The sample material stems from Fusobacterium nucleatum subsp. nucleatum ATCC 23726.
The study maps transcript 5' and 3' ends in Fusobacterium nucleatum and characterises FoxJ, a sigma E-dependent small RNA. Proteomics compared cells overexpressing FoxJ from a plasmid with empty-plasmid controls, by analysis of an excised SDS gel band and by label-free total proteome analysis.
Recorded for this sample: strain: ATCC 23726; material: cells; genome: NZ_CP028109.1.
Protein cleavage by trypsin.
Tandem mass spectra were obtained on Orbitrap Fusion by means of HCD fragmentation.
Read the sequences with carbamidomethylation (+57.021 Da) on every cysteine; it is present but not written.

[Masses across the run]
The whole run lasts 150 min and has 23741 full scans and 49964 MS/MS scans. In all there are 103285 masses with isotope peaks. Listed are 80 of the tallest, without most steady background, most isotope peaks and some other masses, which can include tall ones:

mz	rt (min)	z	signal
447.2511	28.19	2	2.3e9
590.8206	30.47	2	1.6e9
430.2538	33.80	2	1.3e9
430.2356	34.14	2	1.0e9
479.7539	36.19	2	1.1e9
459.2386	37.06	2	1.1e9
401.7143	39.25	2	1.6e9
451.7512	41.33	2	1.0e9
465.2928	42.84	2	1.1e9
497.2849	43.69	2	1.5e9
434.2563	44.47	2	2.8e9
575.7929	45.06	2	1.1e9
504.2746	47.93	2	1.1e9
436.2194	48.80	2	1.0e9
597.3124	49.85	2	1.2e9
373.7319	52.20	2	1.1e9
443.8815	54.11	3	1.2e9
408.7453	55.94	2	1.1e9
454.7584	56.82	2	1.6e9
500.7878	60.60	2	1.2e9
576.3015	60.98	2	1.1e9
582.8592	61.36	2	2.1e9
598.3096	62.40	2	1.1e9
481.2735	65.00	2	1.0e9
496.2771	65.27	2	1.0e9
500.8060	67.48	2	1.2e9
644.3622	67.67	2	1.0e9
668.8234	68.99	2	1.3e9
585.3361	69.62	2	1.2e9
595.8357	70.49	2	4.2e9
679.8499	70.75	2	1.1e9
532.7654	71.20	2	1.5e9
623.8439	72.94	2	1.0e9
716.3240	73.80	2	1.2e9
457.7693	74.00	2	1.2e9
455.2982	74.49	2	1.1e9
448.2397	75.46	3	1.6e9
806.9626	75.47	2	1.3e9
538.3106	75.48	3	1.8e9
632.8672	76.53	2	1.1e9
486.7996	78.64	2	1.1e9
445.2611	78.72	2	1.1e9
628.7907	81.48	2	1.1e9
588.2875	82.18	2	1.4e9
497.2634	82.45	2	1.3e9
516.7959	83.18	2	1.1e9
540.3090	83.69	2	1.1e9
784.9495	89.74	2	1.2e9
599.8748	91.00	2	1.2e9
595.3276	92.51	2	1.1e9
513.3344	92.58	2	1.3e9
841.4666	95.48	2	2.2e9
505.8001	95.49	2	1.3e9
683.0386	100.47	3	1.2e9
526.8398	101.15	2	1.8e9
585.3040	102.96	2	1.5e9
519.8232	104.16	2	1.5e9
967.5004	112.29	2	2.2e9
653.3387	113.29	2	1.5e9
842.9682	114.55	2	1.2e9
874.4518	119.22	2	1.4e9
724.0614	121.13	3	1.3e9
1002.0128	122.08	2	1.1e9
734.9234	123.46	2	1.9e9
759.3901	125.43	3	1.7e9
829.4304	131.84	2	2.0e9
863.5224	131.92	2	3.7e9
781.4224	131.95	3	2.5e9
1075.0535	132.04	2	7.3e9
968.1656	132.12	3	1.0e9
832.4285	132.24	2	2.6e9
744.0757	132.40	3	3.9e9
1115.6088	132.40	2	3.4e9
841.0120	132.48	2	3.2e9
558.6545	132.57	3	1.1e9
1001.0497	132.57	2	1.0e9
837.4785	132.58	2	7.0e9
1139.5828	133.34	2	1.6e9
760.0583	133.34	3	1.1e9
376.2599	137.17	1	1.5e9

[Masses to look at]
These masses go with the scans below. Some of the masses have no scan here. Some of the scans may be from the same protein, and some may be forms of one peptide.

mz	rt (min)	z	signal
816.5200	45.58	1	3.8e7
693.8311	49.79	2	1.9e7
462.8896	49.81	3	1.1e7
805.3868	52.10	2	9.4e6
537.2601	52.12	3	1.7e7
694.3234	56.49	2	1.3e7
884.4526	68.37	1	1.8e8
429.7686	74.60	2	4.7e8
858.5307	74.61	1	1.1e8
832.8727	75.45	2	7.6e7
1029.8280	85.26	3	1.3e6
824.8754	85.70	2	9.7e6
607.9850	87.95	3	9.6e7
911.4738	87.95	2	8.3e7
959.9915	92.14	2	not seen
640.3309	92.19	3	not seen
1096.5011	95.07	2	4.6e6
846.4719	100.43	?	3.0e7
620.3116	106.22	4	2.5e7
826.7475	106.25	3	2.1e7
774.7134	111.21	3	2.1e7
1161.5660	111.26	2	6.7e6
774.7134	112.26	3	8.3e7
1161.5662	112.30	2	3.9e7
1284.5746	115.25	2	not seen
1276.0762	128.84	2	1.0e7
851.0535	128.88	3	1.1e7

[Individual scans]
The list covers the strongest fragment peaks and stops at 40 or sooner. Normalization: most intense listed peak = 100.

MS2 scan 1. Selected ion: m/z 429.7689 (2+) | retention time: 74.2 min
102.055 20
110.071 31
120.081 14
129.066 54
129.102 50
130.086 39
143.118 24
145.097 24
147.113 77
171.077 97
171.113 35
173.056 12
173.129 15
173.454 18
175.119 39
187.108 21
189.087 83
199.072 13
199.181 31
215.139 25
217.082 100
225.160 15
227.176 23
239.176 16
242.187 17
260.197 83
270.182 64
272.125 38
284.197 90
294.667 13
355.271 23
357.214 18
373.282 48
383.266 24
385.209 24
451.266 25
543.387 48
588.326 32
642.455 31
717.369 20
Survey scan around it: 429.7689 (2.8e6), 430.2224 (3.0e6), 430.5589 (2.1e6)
Matched peaks:
y(1) +K: 147.11
y(2) +L: 260.20
y(3) +L: 373.28
y(5) +GI: 543.39
y(6) +V: 642.46
b(2) +TD: 217.08
y(1)-18: 129.10
y(1)-17: 130.09
y(2)-18: 242.19
y(3)-18: 355.27
b(2)-18: 199.07
a(2): 189.09
VGI internal: 270.18
DVG internal: 272.13
GIL internal: 284.20
VGIL internal: 383.27
DVGI internal: 385.21
Match: TDVGILLK, probability 99%
From: Beta-eliminating lyase (tnaA, D5RF17)

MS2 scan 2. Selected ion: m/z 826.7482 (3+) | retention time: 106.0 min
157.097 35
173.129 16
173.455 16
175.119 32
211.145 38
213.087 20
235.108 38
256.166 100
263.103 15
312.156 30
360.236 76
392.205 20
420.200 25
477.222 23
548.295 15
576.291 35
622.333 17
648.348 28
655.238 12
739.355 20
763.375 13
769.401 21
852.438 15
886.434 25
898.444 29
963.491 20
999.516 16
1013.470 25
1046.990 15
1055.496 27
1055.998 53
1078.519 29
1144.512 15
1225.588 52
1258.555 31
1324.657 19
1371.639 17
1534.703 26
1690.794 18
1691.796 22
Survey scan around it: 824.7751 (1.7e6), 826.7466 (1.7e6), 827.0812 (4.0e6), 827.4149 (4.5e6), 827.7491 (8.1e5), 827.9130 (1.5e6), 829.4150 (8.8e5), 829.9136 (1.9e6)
Matched peaks:
y(1) +R: 175.12
y(3) +GK: 360.24
y(5) +FD: 622.33
y(6) +F: 769.40
y(7) +E: 898.44
y(8) +D: 1013.47
y(9) +M: 1144.51
y(10) +N: 1258.56
y(11) +I: 1371.64
y(12) +Y: 1534.70
y(14) +GV: 1690.79
y(19)^2: 1055.50
b(2) +GV: 157.10
b(3) +V: 256.17
y(19)-17^2: 1046.99
LP internal: 211.15
FD-28 internal: 235.11
FD internal: 263.10
PAGGH internal: 420.20
PAGGHG internal: 477.22
y(19)^2 M+1: 1056.00
y(14) M+1: 1691.80
Match: GVVLPAGGHGVYINMDEFFDGKR, probability 99%
From: Beta-eliminating lyase (tnaA, D5RF17)

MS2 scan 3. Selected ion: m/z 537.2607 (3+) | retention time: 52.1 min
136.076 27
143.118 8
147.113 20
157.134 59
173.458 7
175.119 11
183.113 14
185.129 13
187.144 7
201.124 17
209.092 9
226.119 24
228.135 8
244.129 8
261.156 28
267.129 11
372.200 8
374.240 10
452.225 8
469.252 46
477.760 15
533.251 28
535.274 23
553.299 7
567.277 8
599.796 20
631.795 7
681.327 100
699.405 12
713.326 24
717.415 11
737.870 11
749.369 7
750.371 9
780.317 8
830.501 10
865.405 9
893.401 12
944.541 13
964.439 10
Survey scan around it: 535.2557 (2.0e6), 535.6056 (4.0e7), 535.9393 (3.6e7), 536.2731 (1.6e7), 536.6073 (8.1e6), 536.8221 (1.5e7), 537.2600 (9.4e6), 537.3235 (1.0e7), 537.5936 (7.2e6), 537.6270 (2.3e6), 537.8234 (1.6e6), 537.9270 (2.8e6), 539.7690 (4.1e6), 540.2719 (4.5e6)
Matched peaks:
y(1) +R: 175.12
y(4) +PNM[+15.9949]: 533.25
y(4)^2: 267.13
y(9)^2: 567.28
y(10)^2 +E: 631.80
y(11)^2 +Y: 713.33
b(2) +AL: 185.13
b(8): 964.44
y(3)-64: 372.20
y(4)-64: 469.25
y(9)-64^2: 535.27
y(10)-64^2: 599.80
y(11)-64^2: 681.33
a(2): 157.13
Imm-Y: 136.08
Match: ALYEDRESIPNM[+15.9949]R, probability 99%
From: Beta-eliminating lyase (tnaA, D5RF17)
Probably mixed in: KNIETLINK/2 at m/z 536.82, with y(1) 147.11, y(2) 261.16, y(3) 374.24, b(6) 699.41, y(6) 717.42, y(7) 830.50, y(8) 944.54

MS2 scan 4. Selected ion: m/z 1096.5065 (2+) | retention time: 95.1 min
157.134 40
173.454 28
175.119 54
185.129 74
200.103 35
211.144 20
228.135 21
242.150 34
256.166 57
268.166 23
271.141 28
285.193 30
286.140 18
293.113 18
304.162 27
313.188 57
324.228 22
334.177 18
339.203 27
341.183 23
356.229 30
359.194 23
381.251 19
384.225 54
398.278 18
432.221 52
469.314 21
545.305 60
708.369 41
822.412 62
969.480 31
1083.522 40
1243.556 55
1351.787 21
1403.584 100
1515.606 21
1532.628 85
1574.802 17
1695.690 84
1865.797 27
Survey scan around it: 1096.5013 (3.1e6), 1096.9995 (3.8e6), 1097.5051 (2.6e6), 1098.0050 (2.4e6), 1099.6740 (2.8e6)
Matched peaks:
y(1) +R: 175.12
y(2) +E: 304.16
y(3) +Q: 432.22
y(4) +L: 545.31
y(5) +Y: 708.37
y(6) +N: 822.41
y(7) +F: 969.48
y(8) +N: 1083.52
y(9) +C: 1243.56
y(10) +C: 1403.58
y(11) +E: 1532.63
y(12) +Y: 1695.69
y(14) +GL: 1865.80
b(2) +AL: 185.13
b(3) +A: 256.17
b(5) +AG: 384.23
y(11)-17: 1515.61
a(2): 157.13
a(5): 356.23
AAG internal: 200.10
LQ internal: 242.15
YE internal: 293.11
LAAG internal: 313.19
GLY internal: 334.18
Match: ALAAGLYECCNFNYLQER, probability 99%
From: Beta-eliminating lyase (tnaA, D5RF17)

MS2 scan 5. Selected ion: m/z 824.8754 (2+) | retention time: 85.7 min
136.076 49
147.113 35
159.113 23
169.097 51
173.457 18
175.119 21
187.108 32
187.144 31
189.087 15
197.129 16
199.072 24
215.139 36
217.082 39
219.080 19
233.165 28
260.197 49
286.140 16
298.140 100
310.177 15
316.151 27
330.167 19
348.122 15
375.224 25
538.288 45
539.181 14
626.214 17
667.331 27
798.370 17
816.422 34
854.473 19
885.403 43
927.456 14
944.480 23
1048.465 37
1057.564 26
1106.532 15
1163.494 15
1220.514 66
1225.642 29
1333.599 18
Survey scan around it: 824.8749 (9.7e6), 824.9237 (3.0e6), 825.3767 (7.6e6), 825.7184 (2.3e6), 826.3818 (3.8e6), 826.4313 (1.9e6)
Matched peaks:
y(1) +K: 147.11
y(2) +L: 260.20
y(3) +D: 375.22
y(4) +Y: 538.29
y(5) +E: 667.33
y(6) +M: 798.37
y(7) +S: 885.40
y(8) +Y: 1048.47
y(9) +D: 1163.49
y(10) +G: 1220.51
y(11) +L: 1333.60
b(2) +VS: 187.11
b(3) +E: 316.15
b(2)-18: 169.10
b(3)-18: 298.14
a(2): 159.11
SE-28 internal: 189.09
SE-18 internal: 199.07
SE internal: 217.08
SM internal: 219.08
LGD internal: 286.14
SEL internal: 330.17
SME internal: 348.12
MEYD internal: 539.18
Imm-Y: 136.08
Match: VSELGDYSMEYDLK, probability 99%
From: Beta-eliminating lyase (tnaA, D5RF17)

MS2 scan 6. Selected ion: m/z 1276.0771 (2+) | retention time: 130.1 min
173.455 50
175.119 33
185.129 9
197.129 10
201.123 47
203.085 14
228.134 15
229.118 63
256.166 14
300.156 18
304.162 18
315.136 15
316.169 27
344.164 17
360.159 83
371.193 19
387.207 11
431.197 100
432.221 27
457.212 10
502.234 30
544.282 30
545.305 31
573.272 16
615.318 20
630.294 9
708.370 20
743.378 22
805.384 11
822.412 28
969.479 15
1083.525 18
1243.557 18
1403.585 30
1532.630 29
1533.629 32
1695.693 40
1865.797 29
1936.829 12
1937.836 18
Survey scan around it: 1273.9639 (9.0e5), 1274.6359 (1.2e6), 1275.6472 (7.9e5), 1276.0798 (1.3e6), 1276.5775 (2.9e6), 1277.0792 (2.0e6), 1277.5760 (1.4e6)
Against scan 4, this peptide measures about 359.14 Da heavier. The peaks in common include scan 4's y(6), y(7), y(8), y(9), y(10), y(11), y(12) and y(14). Moved by the same mass: scan 4's b(2) to 544.28 (b(5) here), b(3) to 615.32 (b(6) here), b(5) to 743.38 (b(8) here).
Matched peaks:
y(1) +R: 175.12
y(2) +E: 304.16
y(3) +Q: 432.22
y(4) +L: 545.31
y(5) +Y: 708.37
y(6) +N: 822.41
y(7) +F: 969.48
y(8) +N: 1083.53
y(9) +C: 1243.56
y(10) +C: 1403.59
y(11) +E: 1532.63
y(12) +Y: 1695.69
y(14) +GL: 1865.80
y(15) +A: 1936.83
b(2) +DI: 229.12
b(3) +M: 360.16
b(4) +A: 431.20
b(5) +L: 544.28
b(6) +A: 615.32
b(8) +AG: 743.38
y(6)-17: 805.38
a(2): 201.12
AL internal: 185.13
MA internal: 203.09
ALA internal: 256.17
IMA internal: 316.17
LQE internal: 371.19
MALA internal: 387.21
y(11) M+1: 1533.63
y(15) M+1: 1937.84
Match: DIMALAAGLYECCNFNYLQER, probability 99%
From: Beta-eliminating lyase (tnaA, D5RF17)

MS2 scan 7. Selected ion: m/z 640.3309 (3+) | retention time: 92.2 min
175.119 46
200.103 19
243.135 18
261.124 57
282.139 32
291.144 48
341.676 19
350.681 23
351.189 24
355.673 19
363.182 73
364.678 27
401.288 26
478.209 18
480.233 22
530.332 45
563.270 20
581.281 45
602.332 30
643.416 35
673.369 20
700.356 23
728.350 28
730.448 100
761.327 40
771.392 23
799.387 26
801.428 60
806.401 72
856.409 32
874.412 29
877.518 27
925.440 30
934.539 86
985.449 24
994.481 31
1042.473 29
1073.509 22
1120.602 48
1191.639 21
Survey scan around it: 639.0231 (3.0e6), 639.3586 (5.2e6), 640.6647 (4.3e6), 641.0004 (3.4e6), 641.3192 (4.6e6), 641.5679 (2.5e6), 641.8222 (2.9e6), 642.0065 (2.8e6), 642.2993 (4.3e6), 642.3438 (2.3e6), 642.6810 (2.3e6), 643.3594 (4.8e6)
Matched peaks:
y(1) +R: 175.12
y(3) +LI: 401.29
y(4) +E: 530.33
y(5) +L: 643.42
y(6) +S: 730.45
y(7) +F: 877.52
y(8) +G: 934.54
y(10) +GE: 1120.60
y(11) +A: 1191.64
b(3) +RGH: 351.19
b(4) +E: 480.23
b(5) +T: 581.28
b(5)^2: 291.14
b(6) +F: 728.35
b(6)^2: 364.68
b(7) +A: 799.39
b(8) +G: 856.41
b(9) +E: 985.45
b(10) +G: 1042.47
b(5)-18: 563.27
b(5)-18^2: 282.14
b(6)-18^2: 355.67
a(6): 700.36
a(7): 771.39
LE internal: 243.14
Match: RGHETFAGEGFSLELIR, probability 50%; alternatively RGHETFAGEGFSIELIR, probability 50%
Mass alone cannot separate the I and L versions.
From: Beta-eliminating lyase (tnaA, D5RF17)

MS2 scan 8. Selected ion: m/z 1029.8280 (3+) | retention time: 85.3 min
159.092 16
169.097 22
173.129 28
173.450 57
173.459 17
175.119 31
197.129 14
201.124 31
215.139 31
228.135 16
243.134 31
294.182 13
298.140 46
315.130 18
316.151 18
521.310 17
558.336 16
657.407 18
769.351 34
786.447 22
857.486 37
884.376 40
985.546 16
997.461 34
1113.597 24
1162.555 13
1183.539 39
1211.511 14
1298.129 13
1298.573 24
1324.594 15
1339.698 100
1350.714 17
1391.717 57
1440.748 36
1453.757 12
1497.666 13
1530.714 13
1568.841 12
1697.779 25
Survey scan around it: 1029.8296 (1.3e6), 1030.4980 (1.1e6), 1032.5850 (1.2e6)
Matched peaks:
y(1) +R: 175.12
y(5): 558.34
y(6) +V: 657.41
y(7) +E: 786.45
y(8) +A: 857.49
y(9) +Q: 985.55
y(10) +Q: 1113.60
y(12) +PE: 1339.70
y(13) +T: 1440.75
y(14) +K: 1568.84
b(3) +VSE: 316.15
b(2)-18: 169.10
b(3)-18: 298.14
Match: VSELGDYSM[+15.9949]EYDLKTPEQQAEVANVVR at M+1, probability 90%
From: Beta-eliminating lyase (tnaA, D5RF17)

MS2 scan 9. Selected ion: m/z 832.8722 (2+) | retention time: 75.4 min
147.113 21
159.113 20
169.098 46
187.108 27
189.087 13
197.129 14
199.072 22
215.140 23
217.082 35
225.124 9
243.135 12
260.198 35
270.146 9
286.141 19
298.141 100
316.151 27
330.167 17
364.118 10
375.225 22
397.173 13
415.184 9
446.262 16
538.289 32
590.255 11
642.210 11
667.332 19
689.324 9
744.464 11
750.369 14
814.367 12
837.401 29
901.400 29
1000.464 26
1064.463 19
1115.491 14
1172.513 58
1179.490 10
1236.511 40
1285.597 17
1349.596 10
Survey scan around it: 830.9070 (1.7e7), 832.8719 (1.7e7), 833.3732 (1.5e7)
Relative to scan 5, this peptide measures about 15.99 Da heavier. Recurring here: that scan's b(2), b(3), y(1), y(2), y(3), y(4) and y(5). Moved by the same mass: scan 5's y(6) to 814.37, y(7) to 901.40, y(8) to 1064.46, y(9) to 1179.49, y(10) to 1236.51.
Matched peaks:
y(1) +K: 147.11
y(2) +L: 260.20
y(3) +D: 375.23
y(4) +Y: 538.29
y(5) +E: 667.33
y(6) +M[+15.9949]: 814.37
y(7) +S: 901.40
y(8) +Y: 1064.46
y(9) +D: 1179.49
y(9)^2: 590.26
y(10) +G: 1236.51
y(11) +L: 1349.60
b(2) +VS: 187.11
b(3) +E: 316.15
y(6)-64: 750.37
y(7)-64: 837.40
y(8)-64: 1000.46
y(9)-64: 1115.49
y(10)-64: 1172.51
y(11)-64: 1285.60
b(2)-18: 169.10
b(3)-18: 298.14
a(2): 159.11
SE-28 internal: 189.09
SE-18 internal: 199.07
EL-28 internal: 215.14
SE internal: 217.08
EL-18 internal: 225.12
EL internal: 243.14
LGD internal: 286.14
SEL internal: 330.17
SM[+15.9949]E internal: 364.12
ELGD internal: 415.18
Match: VSELGDYSM[+15.9949]EYDLK, probability 99%
From: Beta-eliminating lyase (tnaA, D5RF17)

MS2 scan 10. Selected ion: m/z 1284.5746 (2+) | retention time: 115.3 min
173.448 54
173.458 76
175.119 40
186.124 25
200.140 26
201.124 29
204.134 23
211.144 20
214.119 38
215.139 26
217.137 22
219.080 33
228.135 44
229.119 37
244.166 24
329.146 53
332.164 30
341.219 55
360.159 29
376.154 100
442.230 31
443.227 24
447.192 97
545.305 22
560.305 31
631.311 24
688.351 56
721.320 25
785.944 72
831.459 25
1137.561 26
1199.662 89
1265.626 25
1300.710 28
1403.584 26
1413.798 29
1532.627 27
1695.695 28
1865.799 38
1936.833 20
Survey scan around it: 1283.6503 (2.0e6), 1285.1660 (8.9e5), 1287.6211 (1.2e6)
Matched peaks:
y(1) +R: 175.12
y(4) +LQE: 545.31
y(10): 1403.58
y(11) +E: 1532.63
y(12) +Y: 1695.70
y(14) +GL: 1865.80
y(15) +A: 1936.83
b(2) +DI: 229.12
b(3) +M[+15.9949]: 376.15
b(4) +A: 447.19
b(6) +LA: 631.31
a(2): 201.12
IM[+15.9949]A internal: 332.16
Match: DIM[+15.9949]ALAAGLYECCNFNYLQER at M+1, probability 99%
From: Beta-eliminating lyase (tnaA, D5RF17)

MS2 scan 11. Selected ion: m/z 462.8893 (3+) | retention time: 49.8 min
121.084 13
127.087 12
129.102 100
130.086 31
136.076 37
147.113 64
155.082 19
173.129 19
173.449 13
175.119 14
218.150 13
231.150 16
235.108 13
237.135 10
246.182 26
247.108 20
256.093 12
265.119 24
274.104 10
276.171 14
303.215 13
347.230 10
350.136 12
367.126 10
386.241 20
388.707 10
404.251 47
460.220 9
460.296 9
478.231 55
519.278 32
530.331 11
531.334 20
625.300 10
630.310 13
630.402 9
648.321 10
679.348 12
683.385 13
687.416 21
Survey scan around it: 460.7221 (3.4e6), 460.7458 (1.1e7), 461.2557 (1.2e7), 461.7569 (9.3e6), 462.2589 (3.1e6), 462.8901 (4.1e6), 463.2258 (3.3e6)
Matched peaks:
y(1) +K: 147.11
y(2) +V: 246.18
y(3) +T: 347.23
y(4) +G: 404.25
y(5) +D: 519.28
y(6) +E: 648.32
b(2) +KF: 276.17
b(4) +SD: 478.23
b(5) +F: 625.30
y(1)-18: 129.10
y(1)-17: 130.09
y(4)-18: 386.24
y(6)-18: 630.31
b(4)-18: 460.22
FS internal: 235.11
DGT-18 internal: 256.09
DGT internal: 274.10
FSD internal: 350.14
Match: KFSDFNEDGTVK, probability 99%
From: Beta-eliminating lyase (tnaA, D5RF17)

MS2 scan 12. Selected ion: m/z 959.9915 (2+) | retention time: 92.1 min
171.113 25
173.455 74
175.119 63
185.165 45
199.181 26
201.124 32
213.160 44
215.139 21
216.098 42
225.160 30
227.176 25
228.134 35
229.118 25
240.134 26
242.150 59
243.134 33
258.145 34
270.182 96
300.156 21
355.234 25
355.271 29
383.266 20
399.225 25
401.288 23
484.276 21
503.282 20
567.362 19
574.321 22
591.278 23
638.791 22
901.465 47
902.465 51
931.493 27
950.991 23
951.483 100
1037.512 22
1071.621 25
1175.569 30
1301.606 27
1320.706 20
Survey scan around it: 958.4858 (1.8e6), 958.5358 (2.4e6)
Matched peaks:
y(1) +R: 175.12
y(3) +LI: 401.29
b(12)^2: 638.79
y(12)-18: 1320.71
prec-18^2: 950.99
prec-17^2: 951.48
Match: RGHETFAGEGFSLELIR, probability 30%; alternatively RGHETFAGEGFSIELIR, probability 30%
Mass alone cannot separate the I and L versions.
From: Beta-eliminating lyase (tnaA, D5RF17), if the peptide is right
Probably mixed in: LGVIVEMSGEPTEANLEK/2 at m/z 958.48, with b(2) 171.11, b(3) 270.18, b(4) 383.27, y(4) 503.28, y(5) 574.32, y(8) 901.47

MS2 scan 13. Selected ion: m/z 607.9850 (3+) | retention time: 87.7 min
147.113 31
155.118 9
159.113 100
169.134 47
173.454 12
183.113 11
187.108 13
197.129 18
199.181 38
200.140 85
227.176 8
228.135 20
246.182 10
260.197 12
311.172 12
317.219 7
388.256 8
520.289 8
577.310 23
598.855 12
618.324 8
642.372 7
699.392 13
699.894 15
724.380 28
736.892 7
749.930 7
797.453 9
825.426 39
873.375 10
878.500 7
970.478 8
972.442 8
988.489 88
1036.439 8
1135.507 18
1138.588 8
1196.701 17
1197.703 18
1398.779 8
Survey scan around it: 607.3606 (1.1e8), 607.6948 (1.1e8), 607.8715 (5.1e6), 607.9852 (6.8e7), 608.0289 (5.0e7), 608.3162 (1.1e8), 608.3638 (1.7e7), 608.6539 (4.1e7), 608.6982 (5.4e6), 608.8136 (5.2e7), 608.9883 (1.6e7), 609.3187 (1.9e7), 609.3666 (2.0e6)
Matched peaks:
y(1) +K: 147.11
y(2) +V: 246.18
y(3) +A: 317.22
y(3)^2: 159.11
y(4) +A: 388.26
y(8): 878.50
y(13)^2: 736.89
b(2) +SV: 187.11
Match: SVYSQEHLDYVIAAVK, probability 90%
From: Beta-eliminating lyase (tnaA, D5RF17)

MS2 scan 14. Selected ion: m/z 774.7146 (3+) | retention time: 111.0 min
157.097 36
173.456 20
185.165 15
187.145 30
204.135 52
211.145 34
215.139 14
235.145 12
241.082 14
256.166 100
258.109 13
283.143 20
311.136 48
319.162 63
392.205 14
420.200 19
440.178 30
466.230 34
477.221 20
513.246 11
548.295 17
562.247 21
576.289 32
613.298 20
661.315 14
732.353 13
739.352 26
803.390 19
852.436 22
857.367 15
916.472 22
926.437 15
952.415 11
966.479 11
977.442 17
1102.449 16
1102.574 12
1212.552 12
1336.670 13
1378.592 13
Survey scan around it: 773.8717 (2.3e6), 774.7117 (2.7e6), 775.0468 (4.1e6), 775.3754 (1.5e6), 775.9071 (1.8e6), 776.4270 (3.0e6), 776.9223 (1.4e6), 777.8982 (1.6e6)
Relative to scan 2, this peptide measures about 156.10 Da lighter. Recurring here: scan 2's b(2) and b(3). Moved by the same mass: that scan's y(3) to 204.14 (y(2) here), y(5) to 466.23 (y(4) here), y(6) to 613.30 (y(5) here), y(8) to 857.37 (y(7) here), y(10) to 1102.45 (y(9) here).
Matched peaks:
y(2) +GK: 204.14
y(3) +D: 319.16
y(4) +F: 466.23
y(5) +F: 613.30
y(7) +DE: 857.37
y(9) +NM: 1102.45
y(11) +YI: 1378.59
y(18)^2: 977.44
b(2) +GV: 157.10
b(3) +V: 256.17
PAGGH internal: 420.20
PAGGHG internal: 477.22
Match: GVVLPAGGHGVYINMDEFFDGK, probability 90%
From: Beta-eliminating lyase (tnaA, D5RF17)

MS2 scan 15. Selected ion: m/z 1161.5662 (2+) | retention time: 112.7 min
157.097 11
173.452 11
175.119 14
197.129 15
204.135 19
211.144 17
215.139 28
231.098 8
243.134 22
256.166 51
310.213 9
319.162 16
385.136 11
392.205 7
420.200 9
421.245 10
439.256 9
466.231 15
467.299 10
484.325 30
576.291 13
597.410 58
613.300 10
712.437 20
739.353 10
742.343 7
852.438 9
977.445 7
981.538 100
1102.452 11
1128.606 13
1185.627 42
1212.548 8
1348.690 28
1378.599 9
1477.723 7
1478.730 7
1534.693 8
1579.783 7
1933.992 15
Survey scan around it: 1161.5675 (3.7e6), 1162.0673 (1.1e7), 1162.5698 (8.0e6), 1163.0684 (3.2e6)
Same neutral mass as scan 14, in a different charge state, but 2 min later. Recurring here: that scan's b(3), y(2), y(3), y(4), y(5), y(9), y(11) and y(18)^2.
Matched peaks:
y(2) +GK: 204.14
y(3) +D: 319.16
y(4) +F: 466.23
y(5) +F: 613.30
y(6) +E: 742.34
y(9) +NMD: 1102.45
y(11) +YI: 1378.60
y(13) +GV: 1534.69
y(18)^2: 977.45
b(2) +GV: 157.10
b(3) +V: 256.17
VLP internal: 310.21
PAGGH internal: 420.20
Match: GVVLPAGGHGVYINMDEFFDGK, probability 99%
From: Beta-eliminating lyase (tnaA, D5RF17)

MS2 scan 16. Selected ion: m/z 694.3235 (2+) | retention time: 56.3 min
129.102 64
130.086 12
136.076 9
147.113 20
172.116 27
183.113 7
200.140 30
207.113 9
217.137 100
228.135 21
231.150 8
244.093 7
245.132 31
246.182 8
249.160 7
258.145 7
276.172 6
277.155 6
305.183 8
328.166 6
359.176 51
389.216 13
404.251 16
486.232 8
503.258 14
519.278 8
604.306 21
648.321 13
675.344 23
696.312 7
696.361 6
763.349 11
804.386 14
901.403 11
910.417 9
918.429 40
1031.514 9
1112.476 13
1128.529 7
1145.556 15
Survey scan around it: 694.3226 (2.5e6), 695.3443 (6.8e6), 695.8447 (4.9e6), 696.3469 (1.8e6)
Against scan 11, the neutral mass is about 0.99 Da heavier. The peaks in common include scan 11's b(2), y(1), y(2), y(4), y(5) and y(6).
Matched peaks:
y(1) +K: 147.11
y(2) +V: 246.18
y(4) +GT: 404.25
y(5) +D: 519.28
y(6) +E: 648.32
y(7) +N[+0.9840]: 763.35
y(8) +F: 910.42
y(10) +SD: 1112.48
b(2) +KF: 276.17
y(1)-18: 129.10
y(1)-17: 130.09
Match: KFSDFN[+0.9840]EDGTVK, probability 99%
From: Beta-eliminating lyase (tnaA, D5RF17)

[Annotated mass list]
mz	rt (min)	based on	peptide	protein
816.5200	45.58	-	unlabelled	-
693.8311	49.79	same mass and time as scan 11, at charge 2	KFSDFNEDGTVK	tnaA
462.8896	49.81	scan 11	KFSDFNEDGTVK	tnaA
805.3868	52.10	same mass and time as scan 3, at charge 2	ALYEDRESIPNM[+15.9949]R	tnaA
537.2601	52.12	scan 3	ALYEDRESIPNM[+15.9949]R	tnaA
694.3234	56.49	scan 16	KFSDFN[+0.9840]EDGTVK	tnaA
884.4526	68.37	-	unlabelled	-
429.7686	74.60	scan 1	TDVGILLK	tnaA
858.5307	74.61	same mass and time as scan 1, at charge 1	TDVGILLK	tnaA
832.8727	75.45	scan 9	VSELGDYSM[+15.9949]EYDLK	tnaA
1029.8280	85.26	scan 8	VSELGDYSM[+15.9949]EYDLKTPEQQAEVANVVR at M+1	tnaA
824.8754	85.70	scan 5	VSELGDYSMEYDLK	tnaA
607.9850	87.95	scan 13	SVYSQEHLDYVIAAVK	tnaA
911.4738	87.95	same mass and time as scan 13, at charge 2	SVYSQEHLDYVIAAVK	tnaA
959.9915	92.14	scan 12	RGHETFAGEGFSLELIR (only a guess)	tnaA, if the peptide is right
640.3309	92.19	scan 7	RGHETFAGEGFSLELIR (I or L uncertain)	tnaA
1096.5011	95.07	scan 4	ALAAGLYECCNFNYLQER	tnaA
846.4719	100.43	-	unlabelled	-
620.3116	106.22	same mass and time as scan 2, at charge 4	GVVLPAGGHGVYINMDEFFDGKR	tnaA
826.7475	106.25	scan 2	GVVLPAGGHGVYINMDEFFDGKR	tnaA
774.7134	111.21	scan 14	GVVLPAGGHGVYINMDEFFDGK	tnaA
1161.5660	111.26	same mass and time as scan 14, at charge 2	GVVLPAGGHGVYINMDEFFDGK	tnaA
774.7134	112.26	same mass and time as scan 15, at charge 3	GVVLPAGGHGVYINMDEFFDGK	tnaA
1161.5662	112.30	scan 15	GVVLPAGGHGVYINMDEFFDGK	tnaA
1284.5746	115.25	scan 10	DIM[+15.9949]ALAAGLYECCNFNYLQER at M+1	tnaA
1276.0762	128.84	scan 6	DIMALAAGLYECCNFNYLQER	tnaA
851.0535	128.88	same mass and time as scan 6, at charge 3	DIMALAAGLYECCNFNYLQER	tnaA

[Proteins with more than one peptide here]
- Scans 1, 2, 3, 4, 5, 6, 7, 8, 9, 10, 11, 13, 14, 15 and 16: 11 peptides of Beta-eliminating lyase (tnaA, D5RF17). These scans cover residues 341-360, 379-399, 417-455, 461-487 and 493-521 of its 545 residues. Scan 12 may belong here too.